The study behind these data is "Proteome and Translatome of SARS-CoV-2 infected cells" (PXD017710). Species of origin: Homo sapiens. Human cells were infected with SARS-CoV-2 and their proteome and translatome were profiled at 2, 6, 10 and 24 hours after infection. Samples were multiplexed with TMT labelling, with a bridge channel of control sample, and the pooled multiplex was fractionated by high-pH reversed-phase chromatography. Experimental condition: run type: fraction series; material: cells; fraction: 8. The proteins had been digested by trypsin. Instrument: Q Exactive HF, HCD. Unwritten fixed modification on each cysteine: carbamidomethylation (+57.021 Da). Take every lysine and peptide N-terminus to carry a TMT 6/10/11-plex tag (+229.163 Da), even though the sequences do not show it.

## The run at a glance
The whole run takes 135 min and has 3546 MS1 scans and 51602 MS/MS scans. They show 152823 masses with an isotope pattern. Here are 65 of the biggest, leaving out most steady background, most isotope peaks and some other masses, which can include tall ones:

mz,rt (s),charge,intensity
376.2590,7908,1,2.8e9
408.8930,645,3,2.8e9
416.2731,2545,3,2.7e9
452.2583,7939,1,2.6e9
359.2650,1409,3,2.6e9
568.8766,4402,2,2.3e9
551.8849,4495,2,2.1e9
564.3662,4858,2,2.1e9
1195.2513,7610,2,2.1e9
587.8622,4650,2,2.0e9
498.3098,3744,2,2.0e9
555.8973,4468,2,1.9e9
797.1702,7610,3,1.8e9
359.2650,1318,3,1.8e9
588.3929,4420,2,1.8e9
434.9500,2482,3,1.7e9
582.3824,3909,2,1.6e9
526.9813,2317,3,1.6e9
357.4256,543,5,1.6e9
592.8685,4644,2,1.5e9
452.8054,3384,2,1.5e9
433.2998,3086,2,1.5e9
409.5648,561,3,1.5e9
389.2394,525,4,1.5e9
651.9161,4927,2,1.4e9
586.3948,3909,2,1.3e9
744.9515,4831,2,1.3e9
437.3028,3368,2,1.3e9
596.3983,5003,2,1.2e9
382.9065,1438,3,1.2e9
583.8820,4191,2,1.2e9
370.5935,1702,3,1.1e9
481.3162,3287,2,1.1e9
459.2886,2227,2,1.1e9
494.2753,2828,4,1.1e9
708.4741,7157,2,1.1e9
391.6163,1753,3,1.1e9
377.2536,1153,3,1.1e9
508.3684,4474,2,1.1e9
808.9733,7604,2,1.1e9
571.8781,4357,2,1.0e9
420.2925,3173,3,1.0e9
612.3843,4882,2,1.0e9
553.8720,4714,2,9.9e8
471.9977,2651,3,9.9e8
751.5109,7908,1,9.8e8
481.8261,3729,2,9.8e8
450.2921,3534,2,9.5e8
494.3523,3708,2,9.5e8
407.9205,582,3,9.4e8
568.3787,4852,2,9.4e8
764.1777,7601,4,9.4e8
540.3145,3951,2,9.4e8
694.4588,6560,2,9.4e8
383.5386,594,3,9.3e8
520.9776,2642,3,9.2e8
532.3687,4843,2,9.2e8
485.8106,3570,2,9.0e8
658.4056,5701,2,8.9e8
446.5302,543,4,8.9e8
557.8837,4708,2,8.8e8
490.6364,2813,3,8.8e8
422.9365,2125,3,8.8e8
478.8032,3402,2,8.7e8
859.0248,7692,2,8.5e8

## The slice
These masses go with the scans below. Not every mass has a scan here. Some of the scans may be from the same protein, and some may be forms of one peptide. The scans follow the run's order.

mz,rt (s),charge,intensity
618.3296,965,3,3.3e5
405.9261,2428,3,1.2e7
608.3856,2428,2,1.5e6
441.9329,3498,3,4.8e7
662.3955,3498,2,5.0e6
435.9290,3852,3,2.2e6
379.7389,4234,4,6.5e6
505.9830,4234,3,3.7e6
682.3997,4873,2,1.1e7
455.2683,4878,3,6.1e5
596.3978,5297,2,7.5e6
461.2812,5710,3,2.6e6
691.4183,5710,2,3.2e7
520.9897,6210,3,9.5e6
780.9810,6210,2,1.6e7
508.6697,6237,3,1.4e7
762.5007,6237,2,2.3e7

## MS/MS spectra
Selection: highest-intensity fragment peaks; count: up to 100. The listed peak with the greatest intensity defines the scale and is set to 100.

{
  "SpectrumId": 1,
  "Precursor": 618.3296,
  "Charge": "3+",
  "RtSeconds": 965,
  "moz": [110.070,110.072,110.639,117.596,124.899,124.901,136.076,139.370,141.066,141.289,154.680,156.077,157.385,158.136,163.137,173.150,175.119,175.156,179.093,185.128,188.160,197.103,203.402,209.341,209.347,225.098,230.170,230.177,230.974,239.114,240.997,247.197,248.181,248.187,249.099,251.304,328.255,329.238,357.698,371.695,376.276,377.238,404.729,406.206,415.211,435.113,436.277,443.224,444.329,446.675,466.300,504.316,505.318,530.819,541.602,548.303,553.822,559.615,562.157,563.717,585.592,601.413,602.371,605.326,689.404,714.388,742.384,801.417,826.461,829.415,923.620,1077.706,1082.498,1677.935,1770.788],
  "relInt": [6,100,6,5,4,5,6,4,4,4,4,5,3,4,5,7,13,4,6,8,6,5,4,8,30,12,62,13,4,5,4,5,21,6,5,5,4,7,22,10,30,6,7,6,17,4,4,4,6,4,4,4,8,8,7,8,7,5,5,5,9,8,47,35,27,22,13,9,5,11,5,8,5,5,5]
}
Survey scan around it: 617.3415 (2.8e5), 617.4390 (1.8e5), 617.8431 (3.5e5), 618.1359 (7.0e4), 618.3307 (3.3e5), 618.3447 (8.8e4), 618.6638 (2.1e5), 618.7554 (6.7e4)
Putative IDs:
1. FNGGHSPTHSPEK 0.99
Protein: CD2-associated protein (CD2AP, Q9Y5K6)
Peaks accounted for: 110.072 = imm(H), 197.103 = internal-HS-CO, 225.098 = internal-HS, 230.170 = intact tag, 239.114 = internal-TH, 371.695 = b5 2+, 376.276 = y1, 377.238 = b1, 404.729 = y5-H2O 2+, 406.206 = b6-H2O 2+, 415.211 = b6 2+, 505.318 = y2, 548.303 = b3, 602.371 = y3, 605.326 = b4, 689.404 = y4, 714.388 = a5, 742.384 = b5, 801.417 = a6, 826.461 = y5, 829.415 = b6

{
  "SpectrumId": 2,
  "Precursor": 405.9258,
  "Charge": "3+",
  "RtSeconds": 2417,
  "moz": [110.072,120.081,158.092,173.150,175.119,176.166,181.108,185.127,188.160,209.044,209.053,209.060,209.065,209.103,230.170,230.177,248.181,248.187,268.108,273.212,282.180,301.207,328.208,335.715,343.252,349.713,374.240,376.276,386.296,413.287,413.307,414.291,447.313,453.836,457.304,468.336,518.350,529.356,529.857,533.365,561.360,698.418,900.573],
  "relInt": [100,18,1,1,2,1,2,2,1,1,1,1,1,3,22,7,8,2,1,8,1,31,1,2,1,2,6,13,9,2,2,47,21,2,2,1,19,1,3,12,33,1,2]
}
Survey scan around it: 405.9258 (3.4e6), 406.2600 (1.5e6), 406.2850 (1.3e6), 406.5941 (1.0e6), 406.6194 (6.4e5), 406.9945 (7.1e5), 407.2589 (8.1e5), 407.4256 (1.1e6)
Putative IDs:
1. ALFHAAK 0.99
Protein: Gamma-soluble NSF attachment protein (NAPG, Q99747)
Peaks accounted for: 110.072 = imm(H), 120.081 = imm(F), 181.108 = internal-HA-CO, 209.103 = internal-HA, 230.170 = intact tag, 273.212 = a1, 301.207 = b1, 328.208 = y4 2+, 349.713 = b4 2+, 376.276 = y1, 386.296 = a2, 414.291 = b2, 447.313 = y2, 518.350 = y3, 533.365 = a3, 561.360 = b3, 698.418 = b4

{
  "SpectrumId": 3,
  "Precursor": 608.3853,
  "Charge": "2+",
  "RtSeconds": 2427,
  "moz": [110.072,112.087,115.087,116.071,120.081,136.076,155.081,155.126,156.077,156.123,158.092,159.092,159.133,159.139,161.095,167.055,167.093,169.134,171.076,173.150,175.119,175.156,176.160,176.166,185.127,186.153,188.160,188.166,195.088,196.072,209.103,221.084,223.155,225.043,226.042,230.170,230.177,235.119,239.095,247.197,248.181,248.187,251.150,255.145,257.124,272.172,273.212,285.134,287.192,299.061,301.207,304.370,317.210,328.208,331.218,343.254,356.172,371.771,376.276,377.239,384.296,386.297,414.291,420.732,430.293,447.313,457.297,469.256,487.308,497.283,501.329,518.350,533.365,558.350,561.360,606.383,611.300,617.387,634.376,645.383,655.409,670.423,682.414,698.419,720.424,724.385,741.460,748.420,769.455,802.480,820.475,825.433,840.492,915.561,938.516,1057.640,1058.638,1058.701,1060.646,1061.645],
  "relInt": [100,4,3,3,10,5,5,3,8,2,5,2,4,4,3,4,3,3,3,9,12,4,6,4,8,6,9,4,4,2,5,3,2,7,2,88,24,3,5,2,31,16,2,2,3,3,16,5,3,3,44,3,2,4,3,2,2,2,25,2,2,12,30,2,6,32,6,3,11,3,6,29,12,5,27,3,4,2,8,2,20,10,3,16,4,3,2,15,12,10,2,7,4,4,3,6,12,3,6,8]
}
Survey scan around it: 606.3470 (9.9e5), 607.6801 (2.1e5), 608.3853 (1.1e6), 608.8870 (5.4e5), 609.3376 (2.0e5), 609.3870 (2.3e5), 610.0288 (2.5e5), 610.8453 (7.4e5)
Same neutral mass as scan 2, in a different charge state and at about the same time. Recurring here: scan 2's b1, b2, b3, b4, y1, y2, y3 and y4 2+.
Putative IDs:
1. ALFHAAK 0.99
Protein: Gamma-soluble NSF attachment protein (NAPG, Q99747)
Peaks accounted for: 110.072 = imm(H), 120.081 = imm(F), 209.103 = internal-HA, 230.170 = intact tag, 273.212 = a1, 285.134 = internal-FH, 301.207 = b1, 328.208 = y4 2+, 356.172 = internal-FHA, 376.276 = y1, 386.297 = a2, 414.291 = b2, 447.313 = y2, 469.256 = internal-LFHA, 518.350 = y3, 533.365 = a3, 561.360 = b3, 655.409 = y4, 670.423 = a4, 698.419 = b4, 741.460 = a5, 769.455 = b5, 802.480 = y5, 840.492 = b6, 915.561 = y6

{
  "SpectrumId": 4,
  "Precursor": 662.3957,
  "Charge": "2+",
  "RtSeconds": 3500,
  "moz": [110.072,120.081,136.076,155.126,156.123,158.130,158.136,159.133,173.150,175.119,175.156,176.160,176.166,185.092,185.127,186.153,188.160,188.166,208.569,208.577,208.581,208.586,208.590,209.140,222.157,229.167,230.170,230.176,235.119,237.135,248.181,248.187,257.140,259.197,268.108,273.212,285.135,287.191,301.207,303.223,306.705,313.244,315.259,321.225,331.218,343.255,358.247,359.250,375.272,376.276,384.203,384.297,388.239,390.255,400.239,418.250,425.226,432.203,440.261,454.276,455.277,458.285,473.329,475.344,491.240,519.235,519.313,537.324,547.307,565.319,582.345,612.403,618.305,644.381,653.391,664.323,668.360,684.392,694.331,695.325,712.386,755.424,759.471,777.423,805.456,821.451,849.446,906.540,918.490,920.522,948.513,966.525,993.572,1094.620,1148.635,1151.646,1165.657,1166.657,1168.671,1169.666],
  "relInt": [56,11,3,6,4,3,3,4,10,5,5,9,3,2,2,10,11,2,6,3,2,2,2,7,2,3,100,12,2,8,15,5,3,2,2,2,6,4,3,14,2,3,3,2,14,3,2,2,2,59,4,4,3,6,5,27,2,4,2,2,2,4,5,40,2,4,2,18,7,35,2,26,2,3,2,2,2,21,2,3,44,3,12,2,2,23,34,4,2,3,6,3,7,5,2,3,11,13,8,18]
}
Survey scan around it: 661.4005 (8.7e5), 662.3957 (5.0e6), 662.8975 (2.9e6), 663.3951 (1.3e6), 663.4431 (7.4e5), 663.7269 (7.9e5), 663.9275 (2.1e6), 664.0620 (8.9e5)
Putative IDs:
1. TSFFHVK 0.99
Protein: AP-2 complex subunit mu (AP2M1, Q96CW1)
Peaks accounted for: 110.072 = imm(H), 120.081 = imm(F), 209.140 = internal-HV-CO, 230.170 = intact tag, 237.135 = internal-HV, 257.140 = internal-FH-CO, 285.135 = internal-FH, 303.223 = a1, 331.218 = b1, 359.250 = y1-NH3, 376.276 = y1, 384.203 = internal-FHV, 390.255 = a2, 400.239 = b2-H2O, 418.250 = b2, 425.226 = b5 2+, 432.203 = internal-FFH, 475.344 = y2, 519.235 = internal-SFFH, 537.324 = a3, 547.307 = b3-H2O, 565.319 = b3, 612.403 = y3, 653.391 = p-H2O 2+, 684.392 = a4, 712.386 = b4, 759.471 = y4, 821.451 = a5, 849.446 = b5, 906.540 = y5, 920.522 = a6, 948.513 = b6, 993.572 = y6

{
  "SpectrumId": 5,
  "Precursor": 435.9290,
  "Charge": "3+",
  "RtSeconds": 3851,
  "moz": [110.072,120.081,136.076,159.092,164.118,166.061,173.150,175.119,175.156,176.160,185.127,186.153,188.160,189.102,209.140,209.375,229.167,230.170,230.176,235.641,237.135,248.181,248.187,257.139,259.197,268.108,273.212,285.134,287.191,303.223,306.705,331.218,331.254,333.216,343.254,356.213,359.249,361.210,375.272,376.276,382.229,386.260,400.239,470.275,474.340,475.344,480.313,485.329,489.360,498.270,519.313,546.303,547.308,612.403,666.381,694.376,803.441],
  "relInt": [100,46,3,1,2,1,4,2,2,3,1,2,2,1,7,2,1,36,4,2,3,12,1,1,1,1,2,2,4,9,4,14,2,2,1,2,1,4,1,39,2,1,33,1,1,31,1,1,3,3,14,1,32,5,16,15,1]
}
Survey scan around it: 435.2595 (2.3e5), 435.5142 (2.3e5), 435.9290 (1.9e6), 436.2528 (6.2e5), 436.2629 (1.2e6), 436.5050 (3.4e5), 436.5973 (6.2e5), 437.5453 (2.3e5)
Compared with scan 4, the neutral mass is about 18.01 Da lighter. Shared peaks include scan 4's b1, y1, y2 and y3. Moved by the same mass: scan 4's b2 to 400.239, b3 to 547.308, b4 to 694.376.
Putative IDs:
1. TS(-h2o)FFHVK 0.90
Protein: AP-2 complex subunit mu (AP2M1, Q96CW1)
Peaks accounted for: 110.072 = imm(H), 120.081 = imm(F), 209.140 = internal-HV-CO, 230.170 = intact tag, 237.135 = internal-HV, 257.139 = internal-FH-CO, 285.134 = internal-FH, 303.223 = a1, 306.705 = y3 2+, 331.218 = b1, 359.249 = y1-NH3, 376.276 = y1, 382.229 = b2-H2O, 400.239 = b2, 475.344 = y2, 519.313 = a3, 547.308 = b3, 612.403 = y3, 666.381 = a4, 694.376 = b4

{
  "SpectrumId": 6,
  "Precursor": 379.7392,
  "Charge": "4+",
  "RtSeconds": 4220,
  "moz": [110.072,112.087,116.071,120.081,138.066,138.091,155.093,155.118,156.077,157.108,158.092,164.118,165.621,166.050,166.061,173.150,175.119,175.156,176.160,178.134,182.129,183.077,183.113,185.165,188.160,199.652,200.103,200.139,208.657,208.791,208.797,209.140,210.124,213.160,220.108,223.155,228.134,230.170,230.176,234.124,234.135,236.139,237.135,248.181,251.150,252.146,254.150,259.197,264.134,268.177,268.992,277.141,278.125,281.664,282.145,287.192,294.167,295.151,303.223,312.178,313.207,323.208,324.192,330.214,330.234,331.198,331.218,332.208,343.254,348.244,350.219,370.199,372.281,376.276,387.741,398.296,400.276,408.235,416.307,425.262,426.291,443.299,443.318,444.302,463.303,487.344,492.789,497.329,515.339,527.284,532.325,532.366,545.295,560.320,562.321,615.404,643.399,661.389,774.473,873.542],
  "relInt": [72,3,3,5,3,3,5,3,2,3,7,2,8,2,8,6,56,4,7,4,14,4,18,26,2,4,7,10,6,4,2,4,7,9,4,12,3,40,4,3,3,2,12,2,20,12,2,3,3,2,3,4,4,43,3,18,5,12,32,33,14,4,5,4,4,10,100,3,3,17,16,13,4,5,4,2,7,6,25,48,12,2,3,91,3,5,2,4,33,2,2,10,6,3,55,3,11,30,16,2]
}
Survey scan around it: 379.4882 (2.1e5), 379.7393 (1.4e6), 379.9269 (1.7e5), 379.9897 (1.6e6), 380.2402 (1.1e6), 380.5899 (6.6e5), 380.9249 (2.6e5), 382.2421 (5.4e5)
Putative IDs:
1. TIAQVLVHLHR 0.99
Protein: Gamma-soluble NSF attachment protein (NAPG, Q99747)
Peaks accounted for: 110.072 = imm(H), 112.087 = imm(R-NH3), 157.108 = y1-H2O, 158.092 = y1-NH3, 175.119 = y1, 185.165 = internal-VL-CO, 200.103 = internal-AQ, 200.139 = internal-QV-CO, 209.140 = internal-VH-CO, 213.160 = internal-VL, 223.155 = internal-HL-CO, 228.134 = internal-QV, 230.170 = intact tag, 237.135 = internal-VH, 251.150 = internal-HL, 281.664 = y4 2+, 294.167 = y2-H2O, 295.151 = y2-NH3, 303.223 = a1, 312.178 = y2, 331.198 = y5 2+, 331.218 = b1, 350.219 = internal-LVH, 387.741 = y6 2+, 408.235 = y3-NH3, 416.307 = a2, 425.262 = y3, 426.291 = b2-H2O, 444.302 = b2, 463.303 = internal-LVHL, 487.344 = a3, 492.789 = y8-NH3 2+, 497.329 = b3-H2O, 515.339 = b3, 545.295 = y4-NH3, 562.321 = y4, 615.404 = a4, 643.399 = b4, 661.389 = y5, 774.473 = y6, 873.542 = y7

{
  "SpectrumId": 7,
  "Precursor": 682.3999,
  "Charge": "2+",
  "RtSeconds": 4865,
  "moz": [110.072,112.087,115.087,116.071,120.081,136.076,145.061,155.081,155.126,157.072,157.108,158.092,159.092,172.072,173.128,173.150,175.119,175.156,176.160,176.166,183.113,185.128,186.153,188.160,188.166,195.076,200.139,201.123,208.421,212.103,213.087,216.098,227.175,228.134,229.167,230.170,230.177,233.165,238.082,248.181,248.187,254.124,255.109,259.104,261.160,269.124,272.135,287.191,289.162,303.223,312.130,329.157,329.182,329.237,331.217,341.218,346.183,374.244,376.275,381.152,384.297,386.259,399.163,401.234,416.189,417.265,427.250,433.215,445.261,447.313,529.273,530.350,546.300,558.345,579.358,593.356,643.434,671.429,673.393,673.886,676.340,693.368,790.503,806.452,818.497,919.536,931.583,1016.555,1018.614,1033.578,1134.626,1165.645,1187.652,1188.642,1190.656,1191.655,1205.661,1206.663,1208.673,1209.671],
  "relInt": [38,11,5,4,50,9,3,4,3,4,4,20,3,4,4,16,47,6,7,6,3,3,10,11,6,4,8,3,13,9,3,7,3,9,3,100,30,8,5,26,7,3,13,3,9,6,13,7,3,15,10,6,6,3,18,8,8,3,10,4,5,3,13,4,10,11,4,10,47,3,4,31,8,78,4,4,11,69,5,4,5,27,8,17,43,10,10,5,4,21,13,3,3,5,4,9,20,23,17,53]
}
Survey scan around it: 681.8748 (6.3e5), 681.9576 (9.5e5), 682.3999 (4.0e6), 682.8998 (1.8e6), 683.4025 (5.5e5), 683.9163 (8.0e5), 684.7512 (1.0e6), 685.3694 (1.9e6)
Putative IDs:
1. TNLIFLSGNR 0.99
Protein: Alanyl-tRNA editing protein Aarsd1 (AARSD1, Q9BTE6)
Peaks accounted for: 112.087 = imm(R-NH3), 120.081 = imm(F), 145.061 = internal-SG, 157.108 = y1-H2O, 158.092 = y1-NH3, 172.072 = internal-GN, 173.128 = internal-LS-CO, 175.119 = y1, 183.113 = internal-LS-H2O, 200.139 = internal-NL-CO, 201.123 = internal-LS, 227.175 = internal-LI, 228.134 = internal-NL, 230.170 = intact tag, 233.165 = internal-IF-CO, 259.104 = internal-SGN, 261.160 = internal-IF, 272.135 = y2-NH3, 289.162 = y2, 303.223 = a1, 329.157 = y3-NH3, 331.217 = b1, 341.218 = internal-NLI, 346.183 = y3, 374.244 = internal-LIF, 416.189 = y4-NH3, 417.265 = a2, 427.250 = b2-H2O, 433.215 = y4, 445.261 = b2, 529.273 = y5-NH3, 530.350 = a3, 546.300 = y5, 558.345 = b3, 643.434 = a4, 671.429 = b4, 673.393 = p-H2O 2+, 673.886 = p-NH3 2+, 676.340 = y6-NH3, 693.368 = y6, 790.503 = a5, 806.452 = y7, 818.497 = b5, 919.536 = y8, 931.583 = b6, 1016.555 = y9-NH3, 1018.614 = b7, 1033.578 = y9

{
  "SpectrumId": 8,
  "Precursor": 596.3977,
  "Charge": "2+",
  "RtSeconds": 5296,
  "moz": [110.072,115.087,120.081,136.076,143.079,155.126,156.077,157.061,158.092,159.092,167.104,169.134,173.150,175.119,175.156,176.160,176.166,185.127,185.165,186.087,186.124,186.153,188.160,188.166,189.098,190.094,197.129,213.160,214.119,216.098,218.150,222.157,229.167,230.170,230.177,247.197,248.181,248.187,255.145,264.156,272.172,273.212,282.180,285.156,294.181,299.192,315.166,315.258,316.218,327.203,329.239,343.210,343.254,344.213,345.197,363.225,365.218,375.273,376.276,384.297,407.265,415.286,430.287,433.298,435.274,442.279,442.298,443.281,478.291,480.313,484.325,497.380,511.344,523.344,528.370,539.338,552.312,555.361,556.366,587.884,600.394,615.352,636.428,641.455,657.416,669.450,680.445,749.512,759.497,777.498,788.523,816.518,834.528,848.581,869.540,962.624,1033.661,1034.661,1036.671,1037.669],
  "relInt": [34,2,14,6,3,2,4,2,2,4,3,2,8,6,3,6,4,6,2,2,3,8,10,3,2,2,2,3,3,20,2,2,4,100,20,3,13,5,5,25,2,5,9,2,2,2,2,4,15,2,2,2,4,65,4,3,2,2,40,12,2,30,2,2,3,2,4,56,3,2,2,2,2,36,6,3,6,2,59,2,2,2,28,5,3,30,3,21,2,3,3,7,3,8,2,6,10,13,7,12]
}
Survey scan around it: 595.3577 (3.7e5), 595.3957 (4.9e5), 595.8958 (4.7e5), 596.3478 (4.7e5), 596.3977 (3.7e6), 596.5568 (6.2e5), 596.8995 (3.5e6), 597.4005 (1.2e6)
Putative IDs: unknown

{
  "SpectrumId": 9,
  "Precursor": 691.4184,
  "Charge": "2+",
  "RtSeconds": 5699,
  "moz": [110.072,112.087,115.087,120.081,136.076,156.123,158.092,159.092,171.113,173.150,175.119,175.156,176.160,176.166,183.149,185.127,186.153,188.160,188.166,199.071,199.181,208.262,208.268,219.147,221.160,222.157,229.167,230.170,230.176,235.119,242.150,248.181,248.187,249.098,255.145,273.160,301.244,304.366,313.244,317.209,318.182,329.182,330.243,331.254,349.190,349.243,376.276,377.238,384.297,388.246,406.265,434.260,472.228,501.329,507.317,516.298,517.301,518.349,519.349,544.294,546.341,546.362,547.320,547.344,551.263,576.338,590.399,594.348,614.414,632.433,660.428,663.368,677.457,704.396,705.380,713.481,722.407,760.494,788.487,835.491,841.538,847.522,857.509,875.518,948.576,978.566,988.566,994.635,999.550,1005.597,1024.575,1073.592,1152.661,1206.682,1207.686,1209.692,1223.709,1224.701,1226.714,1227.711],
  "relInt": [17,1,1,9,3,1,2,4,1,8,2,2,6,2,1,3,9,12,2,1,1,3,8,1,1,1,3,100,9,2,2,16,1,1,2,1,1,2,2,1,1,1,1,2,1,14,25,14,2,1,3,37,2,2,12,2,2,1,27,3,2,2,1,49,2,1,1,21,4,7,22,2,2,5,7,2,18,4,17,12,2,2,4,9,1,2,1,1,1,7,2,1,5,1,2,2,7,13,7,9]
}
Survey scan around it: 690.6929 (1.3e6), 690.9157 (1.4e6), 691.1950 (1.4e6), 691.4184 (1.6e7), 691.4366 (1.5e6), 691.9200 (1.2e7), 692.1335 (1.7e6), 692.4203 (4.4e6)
Putative IDs:
1. FGLIQSMK 0.99
Protein: IST1 homolog (IST1, P53990)
Peaks accounted for: 120.081 = imm(F), 171.113 = internal-GL, 230.170 = intact tag, 242.150 = internal-IQ, 329.182 = internal-IQS, 349.243 = a1, 376.276 = y1, 377.238 = b1, 406.265 = a2, 434.260 = b2, 507.317 = y2, 519.349 = a3, 547.344 = b3, 576.338 = y3-H2O, 594.348 = y3, 632.433 = a4, 660.428 = b4, 704.396 = y4-H2O, 705.380 = y4-NH3, 722.407 = y4, 760.494 = a5, 788.487 = b5, 835.491 = y5, 847.522 = a6, 857.509 = b6-H2O, 875.518 = b6, 948.576 = y6, 1005.597 = y7

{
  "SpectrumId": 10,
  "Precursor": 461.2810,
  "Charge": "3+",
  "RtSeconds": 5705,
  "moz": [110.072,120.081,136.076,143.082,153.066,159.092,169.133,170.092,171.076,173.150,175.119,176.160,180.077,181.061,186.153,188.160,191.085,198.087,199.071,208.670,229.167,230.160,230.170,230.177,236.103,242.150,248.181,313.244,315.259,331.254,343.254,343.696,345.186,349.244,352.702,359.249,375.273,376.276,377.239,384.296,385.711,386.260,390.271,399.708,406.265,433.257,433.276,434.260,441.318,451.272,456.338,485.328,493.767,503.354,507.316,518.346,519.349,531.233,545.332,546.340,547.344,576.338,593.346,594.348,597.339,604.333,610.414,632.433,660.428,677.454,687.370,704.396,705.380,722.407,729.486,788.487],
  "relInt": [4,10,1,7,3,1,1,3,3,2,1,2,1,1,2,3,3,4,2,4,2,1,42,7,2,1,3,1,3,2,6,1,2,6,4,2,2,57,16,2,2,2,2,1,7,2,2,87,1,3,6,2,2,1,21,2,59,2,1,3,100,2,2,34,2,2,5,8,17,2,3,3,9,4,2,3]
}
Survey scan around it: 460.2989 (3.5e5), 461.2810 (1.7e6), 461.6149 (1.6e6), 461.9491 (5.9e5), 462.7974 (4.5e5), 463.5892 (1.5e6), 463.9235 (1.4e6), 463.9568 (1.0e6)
Same neutral mass as scan 9, at another charge and at about the same time. The peaks in common include scan 9's b2, b3, b4, b5, y1, y2, y3 and y4.
Putative IDs:
1. FGLIQSMK 0.99
Protein: IST1 homolog (IST1, P53990)
Peaks accounted for: 120.081 = imm(F), 230.170 = intact tag, 242.150 = internal-IQ, 349.244 = a1, 352.702 = y4-H2O 2+, 359.249 = y1-NH3, 376.276 = y1, 377.239 = b1, 406.265 = a2, 434.260 = b2, 507.316 = y2, 519.349 = a3, 547.344 = b3, 576.338 = y3-H2O, 594.348 = y3, 632.433 = a4, 660.428 = b4, 704.396 = y4-H2O, 705.380 = y4-NH3, 722.407 = y4, 788.487 = b5

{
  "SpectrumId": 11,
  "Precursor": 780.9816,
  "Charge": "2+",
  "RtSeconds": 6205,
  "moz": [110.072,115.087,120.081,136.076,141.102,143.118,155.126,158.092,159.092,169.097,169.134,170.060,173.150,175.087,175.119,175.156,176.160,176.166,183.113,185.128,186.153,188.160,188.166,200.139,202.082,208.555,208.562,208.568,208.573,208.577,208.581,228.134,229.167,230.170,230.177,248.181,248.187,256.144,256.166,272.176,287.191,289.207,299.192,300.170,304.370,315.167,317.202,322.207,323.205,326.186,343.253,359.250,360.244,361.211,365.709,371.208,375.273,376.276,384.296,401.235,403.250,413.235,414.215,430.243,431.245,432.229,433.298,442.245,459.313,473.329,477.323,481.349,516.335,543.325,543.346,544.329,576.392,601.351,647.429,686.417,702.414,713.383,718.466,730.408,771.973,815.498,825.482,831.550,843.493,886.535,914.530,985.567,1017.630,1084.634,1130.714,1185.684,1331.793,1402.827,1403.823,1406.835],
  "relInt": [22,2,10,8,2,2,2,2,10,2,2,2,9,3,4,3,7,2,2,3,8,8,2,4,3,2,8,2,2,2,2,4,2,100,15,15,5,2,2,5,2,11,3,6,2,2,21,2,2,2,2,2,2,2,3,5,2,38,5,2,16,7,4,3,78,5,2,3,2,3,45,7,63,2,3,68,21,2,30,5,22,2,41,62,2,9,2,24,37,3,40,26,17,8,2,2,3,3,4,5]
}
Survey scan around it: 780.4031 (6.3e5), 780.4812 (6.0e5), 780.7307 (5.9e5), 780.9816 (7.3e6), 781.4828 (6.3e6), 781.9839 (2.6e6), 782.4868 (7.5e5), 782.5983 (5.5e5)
Putative IDs:
1. SNIWLAAVTK 0.99
Protein: AP-2 complex subunit mu (AP2M1, Q96CW1)
Peaks accounted for: 159.092 = imm(W), 185.128 = internal-LA, 200.139 = internal-NI-CO, 228.134 = internal-NI, 230.170 = intact tag, 256.166 = internal-LAA, 272.176 = internal-IW-CO, 289.207 = a1, 300.170 = internal-IW, 317.202 = b1, 359.250 = y1-NH3, 371.208 = internal-WLA, 376.276 = y1, 403.250 = a2, 413.235 = b2-H2O, 414.215 = b2-NH3, 431.245 = b2, 442.245 = internal-WLAA, 459.313 = y2-H2O, 477.323 = y2, 516.335 = a3, 544.329 = b3, 576.392 = y3, 647.429 = y4, 702.414 = a4, 713.383 = b4-NH3, 718.466 = y5, 730.408 = b4, 771.973 = p-H2O 2+, 815.498 = a5, 825.482 = b5-H2O, 831.550 = y6, 843.493 = b5, 886.535 = a6, 914.530 = b6, 985.567 = b7, 1017.630 = y7, 1084.634 = b8, 1130.714 = y8, 1185.684 = b9

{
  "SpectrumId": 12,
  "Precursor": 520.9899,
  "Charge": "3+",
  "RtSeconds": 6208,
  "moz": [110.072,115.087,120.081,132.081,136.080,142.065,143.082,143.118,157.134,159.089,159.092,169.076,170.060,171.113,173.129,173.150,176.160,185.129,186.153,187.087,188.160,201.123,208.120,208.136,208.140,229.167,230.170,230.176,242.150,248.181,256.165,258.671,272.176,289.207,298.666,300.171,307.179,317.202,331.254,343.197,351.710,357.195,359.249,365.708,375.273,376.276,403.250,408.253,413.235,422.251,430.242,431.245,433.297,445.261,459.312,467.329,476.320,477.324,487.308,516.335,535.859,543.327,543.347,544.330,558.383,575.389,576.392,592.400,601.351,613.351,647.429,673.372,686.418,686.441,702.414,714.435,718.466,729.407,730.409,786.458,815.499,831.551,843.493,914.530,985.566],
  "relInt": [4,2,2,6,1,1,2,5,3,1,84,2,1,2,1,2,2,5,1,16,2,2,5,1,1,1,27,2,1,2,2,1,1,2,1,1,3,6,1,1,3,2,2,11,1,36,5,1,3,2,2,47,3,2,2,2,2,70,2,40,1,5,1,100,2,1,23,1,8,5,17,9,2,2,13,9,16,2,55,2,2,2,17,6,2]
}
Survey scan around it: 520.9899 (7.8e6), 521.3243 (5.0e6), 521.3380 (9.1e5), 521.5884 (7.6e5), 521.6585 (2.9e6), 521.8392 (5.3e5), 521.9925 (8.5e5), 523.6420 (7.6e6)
Same neutral mass as scan 11, in a different charge state and at about the same time. Recurring here: that scan's b6, b7, y1, y2, y3, y4, y5 and y6.
Putative IDs:
1. SNIWLAAVTK 0.99
Protein: AP-2 complex subunit mu (AP2M1, Q96CW1)
Peaks accounted for: 115.087 = internal-AA-CO, 143.082 = internal-AA, 143.118 = internal-AV-CO, 157.134 = internal-LA-CO, 159.092 = imm(W), 171.113 = internal-AV, 173.129 = internal-VT-CO, 185.129 = internal-LA, 201.123 = internal-VT, 230.170 = intact tag, 242.150 = internal-AAV, 256.165 = internal-LAA, 272.176 = internal-IW-CO, 289.207 = a1, 300.171 = internal-IW, 317.202 = b1, 343.197 = internal-AAVT, 359.249 = y1-NH3, 376.276 = y1, 403.250 = a2, 413.235 = b2-H2O, 431.245 = b2, 459.312 = y2-H2O, 477.324 = y2, 516.335 = a3, 544.330 = b3, 558.383 = y3-H2O, 576.392 = y3, 647.429 = y4, 702.414 = a4, 718.466 = y5, 730.409 = b4, 815.499 = a5, 831.551 = y6, 843.493 = b5, 914.530 = b6, 985.566 = b7

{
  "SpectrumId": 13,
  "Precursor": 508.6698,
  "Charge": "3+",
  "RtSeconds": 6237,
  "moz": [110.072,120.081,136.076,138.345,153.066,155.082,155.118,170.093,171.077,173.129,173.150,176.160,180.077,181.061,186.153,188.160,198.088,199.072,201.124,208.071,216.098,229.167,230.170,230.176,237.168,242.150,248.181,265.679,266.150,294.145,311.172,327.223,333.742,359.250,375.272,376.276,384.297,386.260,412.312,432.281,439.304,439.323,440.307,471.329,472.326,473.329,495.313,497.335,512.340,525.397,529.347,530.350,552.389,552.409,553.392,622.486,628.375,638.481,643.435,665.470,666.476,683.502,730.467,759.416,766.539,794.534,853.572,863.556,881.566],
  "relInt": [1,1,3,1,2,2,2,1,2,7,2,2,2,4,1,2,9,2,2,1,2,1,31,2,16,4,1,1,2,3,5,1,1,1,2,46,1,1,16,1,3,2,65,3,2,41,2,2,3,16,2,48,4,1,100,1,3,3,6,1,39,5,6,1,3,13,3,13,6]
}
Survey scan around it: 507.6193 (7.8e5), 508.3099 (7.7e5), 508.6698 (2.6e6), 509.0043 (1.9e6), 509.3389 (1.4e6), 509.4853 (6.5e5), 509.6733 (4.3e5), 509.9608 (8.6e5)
Putative IDs:
1. PLILQSLGPK 0.99
Protein: CD2-associated protein (CD2AP, Q9Y5K6)
Peaks accounted for: 155.082 = internal-GP, 173.129 = internal-SL-CO, 198.088 = internal-QS-H2O, 201.124 = internal-SL, 216.098 = internal-QS, 230.170 = intact tag, 237.168 = y2 2+, 242.150 = internal-LQ, 265.679 = y3 2+, 327.223 = b1, 359.250 = y1-NH3, 376.276 = y1, 412.312 = a2, 440.307 = b2, 473.329 = y2, 512.340 = y3-H2O, 525.397 = a3, 530.350 = y3, 553.392 = b3, 638.481 = a4, 643.435 = y4, 666.476 = b4, 730.467 = y5, 766.539 = a5, 794.534 = b5, 853.572 = a6, 863.556 = b6-H2O, 881.566 = b6

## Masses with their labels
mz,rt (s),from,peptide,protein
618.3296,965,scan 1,FNGGHSPTHSPEK,CD2AP
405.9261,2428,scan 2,ALFHAAK,NAPG
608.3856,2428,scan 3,ALFHAAK,NAPG
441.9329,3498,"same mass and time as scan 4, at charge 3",TSFFHVK,AP2M1
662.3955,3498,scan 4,TSFFHVK,AP2M1
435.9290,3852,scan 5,TS(-h2o)FFHVK,AP2M1
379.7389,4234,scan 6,TIAQVLVHLHR,NAPG
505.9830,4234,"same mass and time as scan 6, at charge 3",TIAQVLVHLHR,NAPG
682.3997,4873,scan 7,TNLIFLSGNR,AARSD1
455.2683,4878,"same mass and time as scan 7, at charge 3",TNLIFLSGNR,AARSD1
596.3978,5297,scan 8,unlabelled,-
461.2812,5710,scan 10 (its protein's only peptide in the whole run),FGLIQSMK,IST1 (rests on one peptide)
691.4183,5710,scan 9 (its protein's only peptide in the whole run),FGLIQSMK,IST1 (rests on one peptide)
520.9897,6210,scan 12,SNIWLAAVTK,AP2M1
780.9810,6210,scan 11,SNIWLAAVTK,AP2M1
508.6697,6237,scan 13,PLILQSLGPK,CD2AP
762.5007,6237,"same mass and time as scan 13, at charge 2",PLILQSLGPK,CD2AP

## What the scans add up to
- Scans 1 and 13: 2 peptides of CD2-associated protein (CD2AP, Q9Y5K6). These scans cover residues 244-253 and 505-517 of its 639 residues.
- Scans 2, 3 and 6: 2 peptides of Gamma-soluble NSF attachment protein (NAPG, Q99747). These scans cover residues 70-76 and 197-207 of its 312 residues.
- Scans 4, 5, 11 and 12: 2 peptides of AP-2 complex subunit mu (AP2M1, Q96CW1). These scans cover residues 53-59 and 61-70 of its 435 residues.